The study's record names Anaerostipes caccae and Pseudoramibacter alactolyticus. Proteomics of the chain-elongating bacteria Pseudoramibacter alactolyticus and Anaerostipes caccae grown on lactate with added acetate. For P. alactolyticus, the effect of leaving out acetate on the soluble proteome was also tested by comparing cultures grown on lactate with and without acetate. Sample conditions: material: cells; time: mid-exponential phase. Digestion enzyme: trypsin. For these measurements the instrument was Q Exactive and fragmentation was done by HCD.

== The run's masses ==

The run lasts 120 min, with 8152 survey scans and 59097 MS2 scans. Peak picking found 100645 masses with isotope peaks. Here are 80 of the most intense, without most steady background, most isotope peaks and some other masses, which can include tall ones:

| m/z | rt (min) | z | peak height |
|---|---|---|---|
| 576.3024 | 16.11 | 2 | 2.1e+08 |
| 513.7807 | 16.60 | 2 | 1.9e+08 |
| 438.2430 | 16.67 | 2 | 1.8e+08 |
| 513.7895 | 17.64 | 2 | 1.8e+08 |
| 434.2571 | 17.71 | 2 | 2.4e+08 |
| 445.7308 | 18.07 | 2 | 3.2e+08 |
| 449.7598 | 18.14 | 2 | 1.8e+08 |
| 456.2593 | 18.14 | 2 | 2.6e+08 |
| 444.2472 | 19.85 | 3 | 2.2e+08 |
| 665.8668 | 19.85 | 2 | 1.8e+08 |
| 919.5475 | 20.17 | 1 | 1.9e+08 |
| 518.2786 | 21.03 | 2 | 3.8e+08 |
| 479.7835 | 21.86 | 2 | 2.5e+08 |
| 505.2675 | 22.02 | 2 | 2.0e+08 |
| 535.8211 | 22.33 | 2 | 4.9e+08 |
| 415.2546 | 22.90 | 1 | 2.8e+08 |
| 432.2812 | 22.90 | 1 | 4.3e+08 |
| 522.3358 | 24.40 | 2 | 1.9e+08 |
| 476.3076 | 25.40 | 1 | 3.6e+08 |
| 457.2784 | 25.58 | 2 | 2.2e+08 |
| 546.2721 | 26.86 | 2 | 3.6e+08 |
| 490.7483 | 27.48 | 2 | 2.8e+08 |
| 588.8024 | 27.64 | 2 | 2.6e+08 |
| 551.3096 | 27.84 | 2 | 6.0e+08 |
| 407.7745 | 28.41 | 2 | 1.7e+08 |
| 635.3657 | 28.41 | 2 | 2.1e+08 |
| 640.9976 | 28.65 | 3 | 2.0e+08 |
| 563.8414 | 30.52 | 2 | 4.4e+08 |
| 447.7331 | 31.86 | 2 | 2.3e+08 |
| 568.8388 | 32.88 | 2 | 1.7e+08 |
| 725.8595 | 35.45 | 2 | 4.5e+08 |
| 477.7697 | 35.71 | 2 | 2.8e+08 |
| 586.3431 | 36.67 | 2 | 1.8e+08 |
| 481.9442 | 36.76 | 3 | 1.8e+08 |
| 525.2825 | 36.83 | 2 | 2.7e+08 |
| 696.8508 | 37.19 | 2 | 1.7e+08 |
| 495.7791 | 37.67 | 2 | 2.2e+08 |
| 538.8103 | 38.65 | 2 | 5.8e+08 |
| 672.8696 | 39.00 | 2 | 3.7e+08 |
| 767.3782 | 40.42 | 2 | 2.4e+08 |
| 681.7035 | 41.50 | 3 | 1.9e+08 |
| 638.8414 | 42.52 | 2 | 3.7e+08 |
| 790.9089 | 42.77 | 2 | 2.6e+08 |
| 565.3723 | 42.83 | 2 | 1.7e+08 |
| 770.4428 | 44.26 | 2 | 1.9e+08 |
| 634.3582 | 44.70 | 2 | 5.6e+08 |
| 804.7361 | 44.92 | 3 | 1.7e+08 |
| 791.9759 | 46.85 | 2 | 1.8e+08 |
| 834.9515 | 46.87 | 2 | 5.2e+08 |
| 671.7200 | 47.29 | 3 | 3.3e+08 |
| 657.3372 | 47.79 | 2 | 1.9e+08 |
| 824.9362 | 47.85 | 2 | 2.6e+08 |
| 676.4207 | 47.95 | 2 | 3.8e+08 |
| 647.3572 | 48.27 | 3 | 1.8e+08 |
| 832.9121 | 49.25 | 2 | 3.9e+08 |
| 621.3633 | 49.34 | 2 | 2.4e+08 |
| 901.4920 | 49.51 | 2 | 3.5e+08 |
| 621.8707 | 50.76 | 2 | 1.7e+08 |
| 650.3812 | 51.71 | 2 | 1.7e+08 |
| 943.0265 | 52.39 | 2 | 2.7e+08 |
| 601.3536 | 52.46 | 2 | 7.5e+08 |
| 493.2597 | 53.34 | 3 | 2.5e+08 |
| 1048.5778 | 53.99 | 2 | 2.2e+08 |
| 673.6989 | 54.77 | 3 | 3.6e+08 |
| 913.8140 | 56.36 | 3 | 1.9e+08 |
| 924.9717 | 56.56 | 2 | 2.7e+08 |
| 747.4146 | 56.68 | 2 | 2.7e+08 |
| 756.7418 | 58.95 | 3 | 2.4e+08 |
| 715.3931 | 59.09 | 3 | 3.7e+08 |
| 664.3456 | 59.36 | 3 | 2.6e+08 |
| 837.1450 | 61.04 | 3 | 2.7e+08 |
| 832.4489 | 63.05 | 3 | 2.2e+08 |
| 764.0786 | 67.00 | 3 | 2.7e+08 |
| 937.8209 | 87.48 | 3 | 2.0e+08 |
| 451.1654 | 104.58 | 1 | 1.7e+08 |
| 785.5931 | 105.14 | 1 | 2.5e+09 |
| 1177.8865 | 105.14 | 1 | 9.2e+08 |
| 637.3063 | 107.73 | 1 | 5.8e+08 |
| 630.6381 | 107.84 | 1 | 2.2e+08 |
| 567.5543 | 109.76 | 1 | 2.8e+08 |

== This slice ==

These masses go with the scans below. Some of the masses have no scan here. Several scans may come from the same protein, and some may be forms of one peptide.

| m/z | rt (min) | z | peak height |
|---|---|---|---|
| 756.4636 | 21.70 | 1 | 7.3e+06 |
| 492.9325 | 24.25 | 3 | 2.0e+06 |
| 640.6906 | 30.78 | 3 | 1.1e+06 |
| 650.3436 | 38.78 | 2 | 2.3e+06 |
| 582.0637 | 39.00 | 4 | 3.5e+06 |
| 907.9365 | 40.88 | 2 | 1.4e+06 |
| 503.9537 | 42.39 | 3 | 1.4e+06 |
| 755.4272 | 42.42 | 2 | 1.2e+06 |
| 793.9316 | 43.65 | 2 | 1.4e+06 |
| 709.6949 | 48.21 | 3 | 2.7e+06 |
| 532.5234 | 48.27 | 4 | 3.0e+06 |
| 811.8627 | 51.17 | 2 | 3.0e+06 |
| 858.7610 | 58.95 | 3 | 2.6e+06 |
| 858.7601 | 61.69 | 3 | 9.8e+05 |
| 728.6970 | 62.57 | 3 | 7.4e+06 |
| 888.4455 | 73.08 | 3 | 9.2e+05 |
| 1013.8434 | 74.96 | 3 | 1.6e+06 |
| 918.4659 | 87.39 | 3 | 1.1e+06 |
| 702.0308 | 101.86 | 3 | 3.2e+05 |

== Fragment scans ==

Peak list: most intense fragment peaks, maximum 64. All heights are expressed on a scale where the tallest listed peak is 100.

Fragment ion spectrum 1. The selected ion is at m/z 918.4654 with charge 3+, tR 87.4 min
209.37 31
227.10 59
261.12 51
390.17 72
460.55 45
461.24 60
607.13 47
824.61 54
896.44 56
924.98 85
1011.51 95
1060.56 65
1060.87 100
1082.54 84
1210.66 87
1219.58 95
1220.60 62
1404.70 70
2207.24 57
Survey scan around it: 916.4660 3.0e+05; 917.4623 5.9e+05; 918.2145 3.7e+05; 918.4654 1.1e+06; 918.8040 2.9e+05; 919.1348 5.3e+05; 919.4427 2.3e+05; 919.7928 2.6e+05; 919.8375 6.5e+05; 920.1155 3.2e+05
Ranked matches: no reliable match

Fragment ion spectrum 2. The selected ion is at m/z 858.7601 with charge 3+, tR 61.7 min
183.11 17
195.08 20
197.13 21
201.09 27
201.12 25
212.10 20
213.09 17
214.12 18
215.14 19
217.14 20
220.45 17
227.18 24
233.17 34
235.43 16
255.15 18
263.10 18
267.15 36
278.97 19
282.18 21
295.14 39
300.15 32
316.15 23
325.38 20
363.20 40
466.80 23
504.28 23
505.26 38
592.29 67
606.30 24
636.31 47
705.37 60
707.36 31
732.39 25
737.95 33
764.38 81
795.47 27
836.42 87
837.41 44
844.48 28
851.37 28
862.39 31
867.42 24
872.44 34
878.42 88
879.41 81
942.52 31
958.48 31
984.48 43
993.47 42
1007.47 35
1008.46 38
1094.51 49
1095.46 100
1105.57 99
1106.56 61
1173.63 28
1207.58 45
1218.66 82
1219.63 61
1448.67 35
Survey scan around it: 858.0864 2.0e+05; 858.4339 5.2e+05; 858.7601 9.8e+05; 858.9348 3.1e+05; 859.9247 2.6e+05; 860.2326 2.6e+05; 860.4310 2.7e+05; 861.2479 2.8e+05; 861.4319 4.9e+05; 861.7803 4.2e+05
Ranked matches:
1) FFEPIKDDIIFLSENGAC[Carbamidomethyl]ITSR picked at isotope +2 (fairly high, 85%)
Source protein: Sugar-phosphatase (ANACAC_00562, B0MAI7, Anaerostipes caccae)
Fragment annotation:
183.11 17 ?
195.08 20 ?
197.13 21 ?
201.09 27 ?
201.12 25 ?
212.10 20 ?
213.09 17 ?
214.12 18 ?
215.14 19 ?
217.14 20 ?
220.45 17 ?
227.18 24 ?
233.17 34 ?
235.43 16 ?
255.15 18 ?
263.10 18 ?
267.15 36 a_2
278.97 19 ?
282.18 21 ?
295.14 39 b_2
300.15 32 ?
316.15 23 ?
325.38 20 ?
363.20 40 y_3
466.80 23 ?
504.28 23 ?
505.26 38 ?
592.29 67 ?
606.30 24 ?
636.31 47 y_5
705.37 60 ?
707.36 31 y_6
732.39 25 ?
737.95 33 ?
764.38 81 y_7
795.47 27 ?
836.42 87 ?
837.41 44 ?
844.48 28 ?
851.37 28 ?
862.39 31 ?
867.42 24 ?
872.44 34 ?
878.42 88 y_8
879.41 81 ?
942.52 31 ?
958.48 31 ?
984.48 43 ?
993.47 42 ?
1007.47 35 y_9
1008.46 38 ?
1094.51 49 y_10
1095.46 100 ?
1105.57 99 b_9
1106.56 61 ?
1173.63 28 ?
1207.58 45 y_11
1218.66 82 b_10
1219.63 61 ?
1448.67 35 ?

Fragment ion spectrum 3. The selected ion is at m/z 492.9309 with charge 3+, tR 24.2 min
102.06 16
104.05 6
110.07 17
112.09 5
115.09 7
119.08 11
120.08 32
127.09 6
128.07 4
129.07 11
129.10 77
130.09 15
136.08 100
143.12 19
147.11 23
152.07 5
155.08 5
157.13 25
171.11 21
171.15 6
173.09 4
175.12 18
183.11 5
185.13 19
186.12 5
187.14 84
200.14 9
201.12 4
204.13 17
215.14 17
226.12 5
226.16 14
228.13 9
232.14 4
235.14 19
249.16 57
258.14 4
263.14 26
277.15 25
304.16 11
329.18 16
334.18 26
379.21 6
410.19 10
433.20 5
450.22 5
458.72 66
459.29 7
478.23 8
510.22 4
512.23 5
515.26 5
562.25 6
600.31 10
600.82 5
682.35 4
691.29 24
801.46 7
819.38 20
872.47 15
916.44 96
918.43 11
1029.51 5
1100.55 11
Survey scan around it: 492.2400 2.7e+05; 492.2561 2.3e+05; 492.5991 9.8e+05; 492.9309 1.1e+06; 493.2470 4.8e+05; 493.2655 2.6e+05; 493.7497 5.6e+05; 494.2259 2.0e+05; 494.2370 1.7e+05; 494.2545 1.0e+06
Ranked matches:
1) IYVAIPKEEEER picked at isotope +1 (high, 99%)
Source protein: HAD hydrolase, family IIB (ANACAC_03599, B0MIZ4, Anaerostipes caccae)
Fragment annotation:
102.06 16 E immonium
104.05 6 ?
110.07 17 ?
112.09 5 R-NH3 immonium
115.09 7 ?
119.08 11 ?
120.08 32 ?
127.09 6 ?
128.07 4 ?
129.07 11 ?
129.10 77 ?
130.09 15 ?
136.08 100 Y immonium
143.12 19 internal VA-CO
147.11 23 ?
152.07 5 ?
155.08 5 ?
157.13 25 internal AI-CO
171.11 21 internal VA
171.15 6 ?
173.09 4 ?
175.12 18 y_1
183.11 5 ?
185.13 19 internal AI
186.12 5 ?
187.14 84 ?
200.14 9 ?
201.12 4 ?
204.13 17 ?
215.14 17 ?
226.12 5 ?
226.16 14 internal PK
228.13 9 ?
232.14 4 ?
235.14 19 internal YV-CO
249.16 57 a_2
258.14 4 internal KE
263.14 26 internal YV
277.15 25 b_2
304.16 11 y_2
329.18 16 ?
334.18 26 internal YVA
379.21 6 ?
410.19 10 y_6^2
433.20 5 y_3
450.22 5 ?
458.72 66 y_7^2
459.29 7 ?
478.23 8 ?
510.22 4 ?
512.23 5 ?
515.26 5 y_8^2
562.25 6 y_4
600.31 10 y_10^2
600.82 5 ?
682.35 4 ?
691.29 24 y_5
801.46 7 ?
819.38 20 y_6
872.47 15 ?
916.44 96 y_7
918.43 11 ?
1029.51 5 y_8
1100.55 11 y_9

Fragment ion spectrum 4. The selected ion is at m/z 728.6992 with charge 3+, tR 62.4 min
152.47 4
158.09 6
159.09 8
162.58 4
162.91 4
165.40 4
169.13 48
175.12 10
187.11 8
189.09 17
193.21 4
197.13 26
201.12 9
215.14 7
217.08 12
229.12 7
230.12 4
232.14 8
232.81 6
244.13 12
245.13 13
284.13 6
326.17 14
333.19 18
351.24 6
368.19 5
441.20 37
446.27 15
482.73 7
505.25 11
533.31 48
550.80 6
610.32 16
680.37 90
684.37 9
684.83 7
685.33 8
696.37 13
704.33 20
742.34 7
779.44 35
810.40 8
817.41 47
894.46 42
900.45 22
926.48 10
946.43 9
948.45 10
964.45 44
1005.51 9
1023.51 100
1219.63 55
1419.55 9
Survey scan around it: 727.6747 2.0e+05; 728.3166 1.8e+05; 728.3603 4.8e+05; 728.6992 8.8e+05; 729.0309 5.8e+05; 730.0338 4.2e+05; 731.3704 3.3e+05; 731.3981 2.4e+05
Ranked matches: no peptide assigned

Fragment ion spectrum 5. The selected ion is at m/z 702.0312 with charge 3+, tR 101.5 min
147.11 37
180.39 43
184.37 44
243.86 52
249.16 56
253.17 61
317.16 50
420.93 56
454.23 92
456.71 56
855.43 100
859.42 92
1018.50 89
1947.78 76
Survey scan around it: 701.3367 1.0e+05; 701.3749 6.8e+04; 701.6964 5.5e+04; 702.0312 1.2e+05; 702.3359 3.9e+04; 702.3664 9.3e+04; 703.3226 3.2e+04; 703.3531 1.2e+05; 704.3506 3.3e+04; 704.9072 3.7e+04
Ranked matches:
1) YELPLNEIIYDFFDALK picked at isotope +1 (fairly high, 90%)
Source protein: Elongation factor 4 (lepA, B0MCH4, Anaerostipes caccae)
Fragment annotation:
147.11 37 y_1
180.39 43 ?
184.37 44 ?
243.86 52 ?
249.16 56 ?
253.17 61 ?
317.16 50 ?
420.93 56 ?
454.23 92 internal PLNE
456.71 56 ?
855.43 100 y_7
859.42 92 b_7
1018.50 89 y_8
1947.78 76 ?

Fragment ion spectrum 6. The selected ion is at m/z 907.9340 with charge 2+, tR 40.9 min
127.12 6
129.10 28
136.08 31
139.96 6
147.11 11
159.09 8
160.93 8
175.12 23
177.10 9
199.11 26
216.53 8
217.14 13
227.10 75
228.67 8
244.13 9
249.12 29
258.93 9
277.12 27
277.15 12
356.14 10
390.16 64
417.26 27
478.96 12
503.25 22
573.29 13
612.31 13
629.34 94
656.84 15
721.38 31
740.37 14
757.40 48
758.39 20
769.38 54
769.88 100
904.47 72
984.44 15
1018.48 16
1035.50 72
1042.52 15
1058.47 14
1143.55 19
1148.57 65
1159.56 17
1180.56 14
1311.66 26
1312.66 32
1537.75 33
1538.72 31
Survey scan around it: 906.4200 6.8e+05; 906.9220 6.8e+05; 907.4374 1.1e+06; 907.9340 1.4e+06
Ranked matches:
1) FEPEYLMFQPDNKR picked at isotope +1 (high, 99%)
Source protein: HAD hydrolase, family IIB (ANACAC_03599, B0MIZ4, Anaerostipes caccae)
Fragment annotation:
127.12 6 ?
129.10 28 ?
136.08 31 Y immonium
139.96 6 ?
147.11 11 ?
159.09 8 ?
160.93 8 ?
175.12 23 y_1
177.10 9 ?
199.11 26 internal EP-CO
216.53 8 ?
217.14 13 ?
227.10 75 internal EP
228.67 8 ?
244.13 9 ?
249.12 29 a_2
258.93 9 ?
277.12 27 b_2
277.15 12 internal YL
356.14 10 ?
390.16 64 internal PEY
417.26 27 y_3
478.96 12 ?
503.25 22 internal PEYL
573.29 13 ?
612.31 13 y_5-NH3
629.34 94 y_5
656.84 15 ?
721.38 31 ?
740.37 14 y_6-NH3
757.40 48 y_6
758.39 20 ?
769.38 54 y_12^2
769.88 100 y_12^2 isotope
904.47 72 y_7
984.44 15 ?
1018.48 16 y_8-NH3
1035.50 72 y_8
1042.52 15 ?
1058.47 14 ?
1143.55 19 ?
1148.57 65 y_9
1159.56 17 ?
1180.56 14 ?
1311.66 26 y_10
1312.66 32 y_10 isotope
1537.75 33 y_12
1538.72 31 ?

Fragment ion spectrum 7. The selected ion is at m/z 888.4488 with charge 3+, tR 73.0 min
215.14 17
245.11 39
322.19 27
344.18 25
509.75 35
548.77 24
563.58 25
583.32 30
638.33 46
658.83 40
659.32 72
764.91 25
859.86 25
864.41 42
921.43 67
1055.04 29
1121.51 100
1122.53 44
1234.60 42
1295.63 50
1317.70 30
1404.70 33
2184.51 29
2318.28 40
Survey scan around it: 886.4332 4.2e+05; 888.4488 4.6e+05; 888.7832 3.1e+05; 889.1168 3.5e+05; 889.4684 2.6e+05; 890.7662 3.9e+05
Ranked matches:
1) IPAPSGDPEGPLQGLIFDSIYDAYK (fairly high, 90%)
Source protein: Elongation factor 4 (lepA, B0MCH4, Anaerostipes caccae)
Fragment annotation:
215.14 17 ?
245.11 39 ?
322.19 27 ?
344.18 25 ?
509.75 35 ?
548.77 24 ?
563.58 25 ?
583.32 30 ?
638.33 46 b_7
658.83 40 ?
659.32 72 ?
764.91 25 ?
859.86 25 ?
864.41 42 b_9
921.43 67 b_10
1055.04 29 ?
1121.51 100 y_9
1122.53 44 ?
1234.60 42 y_10
1295.63 50 ?
1317.70 30 ?
1404.70 33 y_12
2184.51 29 ?
2318.28 40 ?

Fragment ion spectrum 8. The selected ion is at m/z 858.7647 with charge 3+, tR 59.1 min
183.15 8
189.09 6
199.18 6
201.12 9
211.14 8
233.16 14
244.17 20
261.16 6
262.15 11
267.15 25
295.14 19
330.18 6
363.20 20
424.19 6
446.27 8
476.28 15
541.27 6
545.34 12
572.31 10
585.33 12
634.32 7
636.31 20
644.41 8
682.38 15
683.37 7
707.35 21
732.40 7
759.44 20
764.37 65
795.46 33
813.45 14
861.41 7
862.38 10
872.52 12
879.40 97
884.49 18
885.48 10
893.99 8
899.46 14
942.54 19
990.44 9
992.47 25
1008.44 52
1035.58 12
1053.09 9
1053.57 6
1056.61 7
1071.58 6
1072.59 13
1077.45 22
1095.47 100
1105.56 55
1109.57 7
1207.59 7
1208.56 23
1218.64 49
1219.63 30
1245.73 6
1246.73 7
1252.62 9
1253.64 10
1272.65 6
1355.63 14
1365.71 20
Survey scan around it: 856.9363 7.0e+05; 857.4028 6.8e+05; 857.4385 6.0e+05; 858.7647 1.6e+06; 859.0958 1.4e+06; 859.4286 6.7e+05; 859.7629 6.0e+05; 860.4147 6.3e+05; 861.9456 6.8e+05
Ranked matches:
1) FFEPIKDDIIFLSEN[Deamidated]GAC[Carbamidomethyl]ITSR picked at isotope +1 (fairly high, 90%)
Source protein: Sugar-phosphatase (ANACAC_00562, B0MAI7, Anaerostipes caccae)
Fragment annotation:
183.15 8 internal PI-CO
189.09 6 internal TS
199.18 6 ?
201.12 9 internal LS
211.14 8 internal PI
233.16 14 internal IF-CO
244.17 20 ?
261.16 6 internal IF
262.15 11 y_2
267.15 25 a_2
295.14 19 b_2
330.18 6 ?
363.20 20 y_3
424.19 6 b_3
446.27 8 ?
476.28 15 y_4
541.27 6 ?
545.34 12 ?
572.31 10 ?
585.33 12 ?
634.32 7 b_5
636.31 20 y_5
644.41 8 ?
682.38 15 internal PIKDDI
683.37 7 ?
707.35 21 y_6
732.40 7 ?
759.44 20 ?
764.37 65 y_7
795.46 33 ?
813.45 14 ?
861.41 7 ?
862.38 10 ?
872.52 12 ?
879.40 97 y_8
884.49 18 ?
885.48 10 ?
893.99 8 ?
899.46 14 ?
942.54 19 ?
990.44 9 y_9-H2O
992.47 25 b_8
1008.44 52 y_9
1035.58 12 ?
1053.09 9 ?
1053.57 6 ?
1056.61 7 ?
1071.58 6 ?
1072.59 13 ?
1077.45 22 y_10-H2O
1095.47 100 y_10
1105.56 55 b_9
1109.57 7 ?
1207.59 7 ?
1208.56 23 y_11
1218.64 49 b_10
1219.63 30 ?
1245.73 6 ?
1246.73 7 ?
1252.62 9 ?
1253.64 10 ?
1272.65 6 ?
1355.63 14 y_12
1365.71 20 b_11

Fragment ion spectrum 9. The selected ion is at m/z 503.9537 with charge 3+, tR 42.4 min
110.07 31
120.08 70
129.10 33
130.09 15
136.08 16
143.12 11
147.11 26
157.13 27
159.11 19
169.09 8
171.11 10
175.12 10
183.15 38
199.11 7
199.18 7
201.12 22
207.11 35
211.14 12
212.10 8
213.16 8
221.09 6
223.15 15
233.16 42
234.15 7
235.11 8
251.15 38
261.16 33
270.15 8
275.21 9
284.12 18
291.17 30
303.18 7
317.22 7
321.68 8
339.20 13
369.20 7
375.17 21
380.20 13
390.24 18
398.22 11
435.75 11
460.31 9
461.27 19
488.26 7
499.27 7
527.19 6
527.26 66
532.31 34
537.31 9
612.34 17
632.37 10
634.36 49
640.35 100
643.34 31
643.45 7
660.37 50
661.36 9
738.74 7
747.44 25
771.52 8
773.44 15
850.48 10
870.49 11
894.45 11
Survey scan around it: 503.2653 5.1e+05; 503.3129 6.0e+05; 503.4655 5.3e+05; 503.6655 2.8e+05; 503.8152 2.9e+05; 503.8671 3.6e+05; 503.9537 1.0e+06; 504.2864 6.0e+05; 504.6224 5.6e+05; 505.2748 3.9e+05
Ranked matches:
1) HLFEIPIQAAVGSK (high, 99%)
Source protein: Elongation factor 4 (lepA, B0MCH4, Anaerostipes caccae)
Fragment annotation:
110.07 31 H immonium
120.08 70 F immonium
129.10 33 y_1-H2O
130.09 15 y_1-NH3
136.08 16 ?
143.12 11 internal AV-CO
147.11 26 y_1
157.13 27 ?
159.11 19 ?
169.09 8 ?
171.11 10 internal AV
175.12 10 ?
183.15 38 internal IP-CO
199.11 7 ?
199.18 7 ?
201.12 22 ?
207.11 35 ?
211.14 12 internal IP
212.10 8 ?
213.16 8 ?
221.09 6 ?
223.15 15 a_2
233.16 42 internal LF-CO
234.15 7 y_2
235.11 8 ?
251.15 38 b_2
261.16 33 internal LF
270.15 8 ?
275.21 9 ?
284.12 18 ?
291.17 30 y_3
303.18 7 ?
317.22 7 ?
321.68 8 y_7-H2O^2
339.20 13 internal PIQ
369.20 7 b_6^2
375.17 21 ?
380.20 13 b_3-H2O
390.24 18 y_4
398.22 11 b_3
435.75 11 y_9^2
460.31 9 ?
461.27 19 y_5
488.26 7 ?
499.27 7 a_4
527.19 6 ?
527.26 66 b_4
532.31 34 y_6
537.31 9 ?
612.34 17 ?
632.37 10 ?
634.36 49 ?
640.35 100 b_5
643.34 31 y_7-NH3
643.45 7 ?
660.37 50 y_7
661.36 9 ?
738.74 7 ?
747.44 25 ?
771.52 8 ?
773.44 15 y_8
850.48 10 b_7
870.49 11 y_9
894.45 11 ?

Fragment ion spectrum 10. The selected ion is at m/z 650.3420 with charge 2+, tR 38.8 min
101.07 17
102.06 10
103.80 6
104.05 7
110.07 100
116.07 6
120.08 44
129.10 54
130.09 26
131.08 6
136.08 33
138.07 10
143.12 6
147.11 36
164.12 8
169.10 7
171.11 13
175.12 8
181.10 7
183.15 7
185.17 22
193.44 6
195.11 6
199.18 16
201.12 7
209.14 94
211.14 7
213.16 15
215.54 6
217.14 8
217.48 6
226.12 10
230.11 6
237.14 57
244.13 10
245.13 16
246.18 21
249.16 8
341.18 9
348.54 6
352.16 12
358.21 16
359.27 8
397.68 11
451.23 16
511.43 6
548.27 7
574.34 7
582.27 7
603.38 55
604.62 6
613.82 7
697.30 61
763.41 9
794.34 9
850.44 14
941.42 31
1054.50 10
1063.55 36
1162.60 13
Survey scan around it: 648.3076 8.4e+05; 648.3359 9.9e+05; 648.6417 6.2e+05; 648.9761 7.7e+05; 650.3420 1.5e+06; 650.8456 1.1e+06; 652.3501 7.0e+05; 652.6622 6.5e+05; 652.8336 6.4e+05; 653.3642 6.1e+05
Ranked matches:
1) HVDVMDPFIVK (high, 99%)
Source protein: Sugar-phosphatase (ANACAC_00562, B0MAI7, Anaerostipes caccae)
Fragment annotation:
101.07 17 ?
102.06 10 ?
103.80 6 ?
104.05 7 M immonium
110.07 100 H immonium
116.07 6 ?
120.08 44 F immonium
129.10 54 y_1-H2O
130.09 26 y_1-NH3
131.08 6 ?
136.08 33 ?
138.07 10 ?
143.12 6 ?
147.11 36 y_1
164.12 8 ?
169.10 7 ?
171.11 13 ?
175.12 8 ?
181.10 7 ?
183.15 7 ?
185.17 22 internal IV-CO
193.44 6 ?
195.11 6 ?
199.18 16 ?
201.12 7 ?
209.14 94 a_2
211.14 7 ?
213.16 15 internal IV
215.54 6 ?
217.14 8 internal PF-CO
217.48 6 ?
226.12 10 ?
230.11 6 ?
237.14 57 b_2
244.13 10 ?
245.13 16 internal PF
246.18 21 y_2
249.16 8 ?
341.18 9 ?
348.54 6 ?
352.16 12 b_3
358.21 16 internal PFI
359.27 8 y_3
397.68 11 b_7^2
451.23 16 b_4
511.43 6 ?
548.27 7 ?
574.34 7 ?
582.27 7 b_5
603.38 55 y_5
604.62 6 ?
613.82 7 ?
697.30 61 b_6
763.41 9 ?
794.34 9 ?
850.44 14 ?
941.42 31 b_8
1054.50 10 b_9
1063.55 36 y_9
1162.60 13 ?

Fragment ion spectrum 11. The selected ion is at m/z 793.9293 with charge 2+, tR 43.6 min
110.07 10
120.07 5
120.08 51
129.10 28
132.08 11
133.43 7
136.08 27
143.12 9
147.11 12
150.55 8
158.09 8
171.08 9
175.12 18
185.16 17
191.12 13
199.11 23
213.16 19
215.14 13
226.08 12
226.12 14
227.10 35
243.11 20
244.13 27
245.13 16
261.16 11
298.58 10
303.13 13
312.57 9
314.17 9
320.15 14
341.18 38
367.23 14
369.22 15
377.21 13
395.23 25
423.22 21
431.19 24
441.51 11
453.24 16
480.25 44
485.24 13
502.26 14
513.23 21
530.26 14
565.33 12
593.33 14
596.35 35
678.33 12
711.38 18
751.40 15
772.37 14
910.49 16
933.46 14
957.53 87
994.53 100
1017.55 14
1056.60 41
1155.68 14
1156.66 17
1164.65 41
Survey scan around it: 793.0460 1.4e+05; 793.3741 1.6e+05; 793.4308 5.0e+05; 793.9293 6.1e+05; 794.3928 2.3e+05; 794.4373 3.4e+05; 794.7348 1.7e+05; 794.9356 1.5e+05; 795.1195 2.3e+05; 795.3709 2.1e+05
Ranked matches:
1) STNQVVPSALEALEK picked at isotope +1 (fairly high, 85%)
Source protein: HAD hydrolase, family IIB (ANACAC_03599, B0MIZ4, Anaerostipes caccae)
Fragment annotation:
110.07 10 ?
120.07 5 ?
120.08 51 ?
129.10 28 y_1-H2O
132.08 11 ?
133.43 7 ?
136.08 27 ?
143.12 9 ?
147.11 12 y_1
150.55 8 ?
158.09 8 ?
171.08 9 b_2-H2O
175.12 18 ?
185.16 17 ?
191.12 13 ?
199.11 23 ?
213.16 19 ?
215.14 13 ?
226.08 12 ?
226.12 14 ?
227.10 35 ?
243.11 20 ?
244.13 27 ?
245.13 16 ?
261.16 11 ?
298.58 10 ?
303.13 13 b_3
312.57 9 ?
314.17 9 ?
320.15 14 ?
341.18 38 ?
367.23 14 ?
369.22 15 ?
377.21 13 ?
395.23 25 ?
423.22 21 ?
431.19 24 b_4
441.51 11 ?
453.24 16 ?
480.25 44 ?
485.24 13 ?
502.26 14 a_5
513.23 21 b_5-NH3
530.26 14 b_5
565.33 12 ?
593.33 14 ?
596.35 35 ?
678.33 12 ?
711.38 18 ?
751.40 15 ?
772.37 14 ?
910.49 16 ?
933.46 14 ?
957.53 87 y_9
994.53 100 ?
1017.55 14 ?
1056.60 41 y_10
1155.68 14 y_11
1156.66 17 ?
1164.65 41 ?

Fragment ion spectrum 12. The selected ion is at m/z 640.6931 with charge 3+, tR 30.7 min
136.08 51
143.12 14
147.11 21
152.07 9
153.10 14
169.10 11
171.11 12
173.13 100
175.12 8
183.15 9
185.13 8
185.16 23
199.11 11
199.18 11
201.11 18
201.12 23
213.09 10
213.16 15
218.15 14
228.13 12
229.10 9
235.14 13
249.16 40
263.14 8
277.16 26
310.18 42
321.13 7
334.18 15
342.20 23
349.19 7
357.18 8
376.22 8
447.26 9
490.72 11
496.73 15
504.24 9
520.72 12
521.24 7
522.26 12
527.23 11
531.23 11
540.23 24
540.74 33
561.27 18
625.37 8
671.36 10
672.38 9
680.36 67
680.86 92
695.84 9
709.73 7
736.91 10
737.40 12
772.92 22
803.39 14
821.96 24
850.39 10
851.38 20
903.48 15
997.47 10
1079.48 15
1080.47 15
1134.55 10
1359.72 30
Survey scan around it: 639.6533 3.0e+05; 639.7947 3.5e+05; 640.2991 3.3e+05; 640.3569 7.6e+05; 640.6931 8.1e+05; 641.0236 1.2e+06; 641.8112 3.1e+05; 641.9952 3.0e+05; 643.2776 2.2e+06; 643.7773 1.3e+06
Ranked matches:
1) IYVAIPKEEEERLTTK picked at isotope +1 (medium, 65%)
Source protein: HAD hydrolase, family IIB (ANACAC_03599, B0MIZ4, Anaerostipes caccae), if the peptide is right
Fragment annotation:
136.08 51 Y immonium
143.12 14 ?
147.11 21 y_1
152.07 9 ?
153.10 14 ?
169.10 11 ?
171.11 12 ?
173.13 100 ?
175.12 8 ?
183.15 9 ?
185.13 8 ?
185.16 23 ?
199.11 11 ?
199.18 11 ?
201.11 18 ?
201.12 23 ?
213.09 10 ?
213.16 15 ?
218.15 14 ?
228.13 12 ?
229.10 9 ?
235.14 13 ?
249.16 40 a_2
263.14 8 ?
277.16 26 b_2
310.18 42 ?
321.13 7 ?
334.18 15 internal YVA
342.20 23 ?
349.19 7 ?
357.18 8 ?
376.22 8 b_3
447.26 9 b_4
490.72 11 ?
496.73 15 ?
504.24 9 ?
520.72 12 ?
521.24 7 ?
522.26 12 ?
527.23 11 ?
531.23 11 ?
540.23 24 ?
540.74 33 ?
561.27 18 ?
625.37 8 ?
671.36 10 y_11-H2O^2
672.38 9 ?
680.36 67 y_11^2
680.86 92 y_11^2 isotope
695.84 9 ?
709.73 7 ?
736.91 10 y_12^2
737.40 12 y_12^2 isotope
772.92 22 ?
803.39 14 ?
821.96 24 y_14^2
850.39 10 ?
851.38 20 ?
903.48 15 y_15^2
997.47 10 ?
1079.48 15 ?
1080.47 15 ?
1134.55 10 y_9
1359.72 30 y_11

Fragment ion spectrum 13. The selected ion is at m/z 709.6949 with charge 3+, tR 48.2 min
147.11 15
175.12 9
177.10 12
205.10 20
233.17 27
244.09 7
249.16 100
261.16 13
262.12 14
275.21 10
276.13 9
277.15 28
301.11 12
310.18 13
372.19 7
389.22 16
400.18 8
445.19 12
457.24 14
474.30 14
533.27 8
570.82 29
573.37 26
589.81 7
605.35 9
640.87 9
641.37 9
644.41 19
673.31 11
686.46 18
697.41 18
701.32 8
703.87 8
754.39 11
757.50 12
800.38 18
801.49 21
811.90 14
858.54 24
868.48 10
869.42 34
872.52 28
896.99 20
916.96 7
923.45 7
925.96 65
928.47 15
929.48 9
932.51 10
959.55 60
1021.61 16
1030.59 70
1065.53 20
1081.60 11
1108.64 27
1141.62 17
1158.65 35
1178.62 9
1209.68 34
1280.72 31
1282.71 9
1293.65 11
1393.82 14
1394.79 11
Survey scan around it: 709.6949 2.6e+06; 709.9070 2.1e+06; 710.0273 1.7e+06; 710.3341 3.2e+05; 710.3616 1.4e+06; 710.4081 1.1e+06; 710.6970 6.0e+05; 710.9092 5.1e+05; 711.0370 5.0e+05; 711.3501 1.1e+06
Ranked matches:
1) YIIDDTLDIHKVEDFYK (high, 99%)
Source protein: HAD hydrolase, family IIB (ANACAC_03599, B0MIZ4, Anaerostipes caccae)
Fragment annotation:
147.11 15 y_1
175.12 9 ?
177.10 12 ?
205.10 20 ?
233.17 27 ?
244.09 7 ?
249.16 100 a_2
261.16 13 ?
262.12 14 ?
275.21 10 ?
276.13 9 ?
277.15 28 b_2
301.11 12 ?
310.18 13 y_2
372.19 7 ?
389.22 16 ?
400.18 8 ?
445.19 12 internal IDDT
457.24 14 y_3
474.30 14 ?
533.27 8 y_8^2
570.82 29 ?
573.37 26 ?
589.81 7 y_9^2
605.35 9 ?
640.87 9 ?
641.37 9 ?
644.41 19 ?
673.31 11 ?
686.46 18 ?
697.41 18 ?
701.32 8 y_5
703.87 8 y_11^2
754.39 11 y_12^2
757.50 12 ?
800.38 18 y_6
801.49 21 ?
811.90 14 y_13^2
858.54 24 ?
868.48 10 ?
869.42 34 y_14^2
872.52 28 ?
896.99 20 ?
916.96 7 y_15-H2O^2
923.45 7 ?
925.96 65 y_15^2
928.47 15 ?
929.48 9 ?
932.51 10 ?
959.55 60 ?
1021.61 16 ?
1030.59 70 ?
1065.53 20 y_8
1081.60 11 ?
1108.64 27 ?
1141.62 17 ?
1158.65 35 ?
1178.62 9 y_9
1209.68 34 ?
1280.72 31 ?
1282.71 9 ?
1293.65 11 y_10
1393.82 14 ?
1394.79 11 ?
Probable second peptide in the scan: LFQASADLVSVIR (2+), giving y_1 175.12, b_2 261.16, b_3 389.22, y_4 474.30, y_5 573.37, y_6 686.46, y_8 872.52, y_9 959.55, y_10 1030.59, y_11 1158.65

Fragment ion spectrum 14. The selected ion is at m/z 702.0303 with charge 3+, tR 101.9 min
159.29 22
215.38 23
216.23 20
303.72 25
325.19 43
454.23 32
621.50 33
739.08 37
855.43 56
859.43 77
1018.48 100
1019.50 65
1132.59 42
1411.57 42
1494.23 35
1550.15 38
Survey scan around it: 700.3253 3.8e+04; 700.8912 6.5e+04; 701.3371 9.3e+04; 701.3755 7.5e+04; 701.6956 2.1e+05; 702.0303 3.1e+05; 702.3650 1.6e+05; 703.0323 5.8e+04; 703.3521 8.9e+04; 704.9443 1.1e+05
Ranked matches:
1) YELPLNEIIYDFFDALK picked at isotope +1 (low, 60%)
Source protein: Elongation factor 4 (lepA, B0MCH4, Anaerostipes caccae), if the peptide is right
Fragment annotation:
159.29 22 ?
215.38 23 ?
216.23 20 ?
303.72 25 ?
325.19 43 internal PLN
454.23 32 internal PLNE
621.50 33 ?
739.08 37 ?
855.43 56 y_7
859.43 77 b_7
1018.48 100 y_8
1019.50 65 ?
1132.59 42 ?
1411.57 42 ?
1494.23 35 ?
1550.15 38 ?

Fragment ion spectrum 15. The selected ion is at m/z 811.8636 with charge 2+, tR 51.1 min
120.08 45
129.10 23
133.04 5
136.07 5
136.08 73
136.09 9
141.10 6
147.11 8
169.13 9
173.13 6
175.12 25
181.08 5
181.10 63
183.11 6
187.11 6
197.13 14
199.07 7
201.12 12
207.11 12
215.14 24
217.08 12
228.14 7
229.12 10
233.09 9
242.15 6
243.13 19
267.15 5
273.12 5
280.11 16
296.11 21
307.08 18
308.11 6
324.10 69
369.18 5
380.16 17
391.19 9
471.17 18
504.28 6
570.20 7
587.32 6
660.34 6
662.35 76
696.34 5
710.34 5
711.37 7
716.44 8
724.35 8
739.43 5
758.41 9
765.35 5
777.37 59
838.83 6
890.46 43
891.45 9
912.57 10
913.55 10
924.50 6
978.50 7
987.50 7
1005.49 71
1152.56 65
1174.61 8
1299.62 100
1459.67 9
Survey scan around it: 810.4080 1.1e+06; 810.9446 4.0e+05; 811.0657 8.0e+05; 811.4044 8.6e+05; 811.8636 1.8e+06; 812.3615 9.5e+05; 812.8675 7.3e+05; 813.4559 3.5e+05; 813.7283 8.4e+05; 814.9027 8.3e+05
Ranked matches:
1) YC[Carbamidomethyl]FFDIDGTLTDR (high, 99%)
Source protein: HAD hydrolase, family IIB (ANACAC_03599, B0MIZ4, Anaerostipes caccae)
Fragment annotation:
120.08 45 F immonium
129.10 23 ?
133.04 5 C(cam) immonium
136.07 5 ?
136.08 73 Y immonium
136.09 9 ?
141.10 6 ?
147.11 8 ?
169.13 9 ?
173.13 6 ?
175.12 25 y_1
181.08 5 ?
181.10 63 ?
183.11 6 ?
187.11 6 ?
197.13 14 internal TL-H2O
199.07 7 internal TD-H2O
201.12 12 internal DI-CO
207.11 12 ?
215.14 24 internal TL
217.08 12 internal TD
228.14 7 ?
229.12 10 internal DI
233.09 9 ?
242.15 6 ?
243.13 19 ?
267.15 5 ?
273.12 5 y_2-NH3
280.11 16 internal C[Carbamidomethyl]F-CO
296.11 21 a_2
307.08 18 ?
308.11 6 internal C[Carbamidomethyl]F
324.10 69 b_2
369.18 5 ?
380.16 17 ?
391.19 9 y_3
471.17 18 b_3
504.28 6 y_4
570.20 7 internal C[Carbamidomethyl]FFD
587.32 6 y_5-H2O
660.34 6 ?
662.35 76 y_6
696.34 5 ?
710.34 5 ?
711.37 7 ?
716.44 8 ?
724.35 8 ?
739.43 5 ?
758.41 9 ?
765.35 5 ?
777.37 59 y_7
838.83 6 ?
890.46 43 y_8
891.45 9 ?
912.57 10 ?
913.55 10 ?
924.50 6 ?
978.50 7 ?
987.50 7 ?
1005.49 71 y_9
1152.56 65 y_10
1174.61 8 ?
1299.62 100 y_11
1459.67 9 y_12

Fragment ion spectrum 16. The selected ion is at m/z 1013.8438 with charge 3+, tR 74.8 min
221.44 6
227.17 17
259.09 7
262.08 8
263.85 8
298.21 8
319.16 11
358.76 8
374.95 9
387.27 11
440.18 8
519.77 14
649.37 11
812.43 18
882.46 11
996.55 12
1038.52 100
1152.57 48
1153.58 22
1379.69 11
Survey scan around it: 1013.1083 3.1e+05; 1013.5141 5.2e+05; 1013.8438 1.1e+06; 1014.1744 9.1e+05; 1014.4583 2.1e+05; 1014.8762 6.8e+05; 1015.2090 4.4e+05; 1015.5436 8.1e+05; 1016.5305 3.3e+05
Ranked matches:
1) LIATDIDGTLVEEAAM[Oxidation]NLNPEYFDVIR picked at isotope +1 (fairly high, 90%)
Source protein: Sugar-phosphatase (ANACAC_00562, B0MAI7, Anaerostipes caccae)
Fragment annotation:
221.44 6 ?
227.17 17 b_2
259.09 7 internal EE
262.08 8 internal M[Oxidation]N
263.85 8 ?
298.21 8 b_3
319.16 11 ?
358.76 8 ?
374.95 9 ?
387.27 11 y_3
440.18 8 internal EYF
519.77 14 y_8^2
649.37 11 y_5
812.43 18 y_6
882.46 11 b_9-H2O
996.55 12 ?
1038.52 100 y_8
1152.57 48 y_9
1153.58 22 ?
1379.69 11 y_11

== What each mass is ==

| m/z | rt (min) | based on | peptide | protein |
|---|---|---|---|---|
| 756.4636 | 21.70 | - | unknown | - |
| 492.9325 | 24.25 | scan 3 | IYVAIPKEEEER picked at isotope +1 | HAD hydrolase, family IIB (B0MIZ4) |
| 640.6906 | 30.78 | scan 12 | IYVAIPKEEEERLTTK picked at isotope +1 (uncertain) | HAD hydrolase, family IIB (B0MIZ4), if the peptide is right |
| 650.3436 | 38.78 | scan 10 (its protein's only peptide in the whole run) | HVDVMDPFIVK | Sugar-phosphatase (B0MAI7) (rests on one peptide) |
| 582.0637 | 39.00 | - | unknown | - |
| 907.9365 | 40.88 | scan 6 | FEPEYLMFQPDNKR picked at isotope +1 | HAD hydrolase, family IIB (B0MIZ4) |
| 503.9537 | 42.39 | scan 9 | HLFEIPIQAAVGSK | lepA |
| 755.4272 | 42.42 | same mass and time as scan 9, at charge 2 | HLFEIPIQAAVGSK | lepA |
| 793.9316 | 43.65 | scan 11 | STNQVVPSALEALEK picked at isotope +1 | HAD hydrolase, family IIB (B0MIZ4) |
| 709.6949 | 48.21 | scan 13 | YIIDDTLDIHKVEDFYK | HAD hydrolase, family IIB (B0MIZ4) |
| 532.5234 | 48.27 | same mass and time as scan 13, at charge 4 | YIIDDTLDIHKVEDFYK | HAD hydrolase, family IIB (B0MIZ4) |
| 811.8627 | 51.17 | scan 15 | YC[Carbamidomethyl]FFDIDGTLTDR | HAD hydrolase, family IIB (B0MIZ4) |
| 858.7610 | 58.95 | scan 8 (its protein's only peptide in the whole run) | FFEPIKDDIIFLSEN[Deamidated]GAC[Carbamidomethyl]ITSR picked at isotope +1 | Sugar-phosphatase (B0MAI7) (rests on one peptide) |
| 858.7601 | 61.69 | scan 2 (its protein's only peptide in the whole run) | FFEPIKDDIIFLSENGAC[Carbamidomethyl]ITSR picked at isotope +2 | Sugar-phosphatase (B0MAI7) (rests on one peptide) |
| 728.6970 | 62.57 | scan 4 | unknown | - |
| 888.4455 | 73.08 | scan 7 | IPAPSGDPEGPLQGLIFDSIYDAYK | lepA |
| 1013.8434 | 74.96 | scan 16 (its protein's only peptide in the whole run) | LIATDIDGTLVEEAAM[Oxidation]NLNPEYFDVIR picked at isotope +1 | Sugar-phosphatase (B0MAI7) (rests on one peptide) |
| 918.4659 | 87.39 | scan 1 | unknown | - |
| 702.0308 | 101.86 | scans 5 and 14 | YELPLNEIIYDFFDALK picked at isotope +1 | lepA |

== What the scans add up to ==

- Scans 2, 8, 10 and 16: 3 peptides of Sugar-phosphatase (ANACAC_00562, B0MAI7, Anaerostipes caccae). These scans cover residues 37-63, 86-107 and 111-121 of its 190 residues.
- Scans 3, 6, 11, 13 and 15: 5 peptides of HAD hydrolase, family IIB (ANACAC_03599, B0MIZ4, Anaerostipes caccae). These scans cover residues 5-32, 132-160 and 172-185 of its 257 residues. Scan 12 may belong here too.
- Scans 5, 7 and 9: 3 peptides of Elongation factor 4 (lepA, B0MCH4, Anaerostipes caccae). These scans cover residues 184-208, 449-465 and 528-541 of its 603 residues. Scan 14 may belong here too.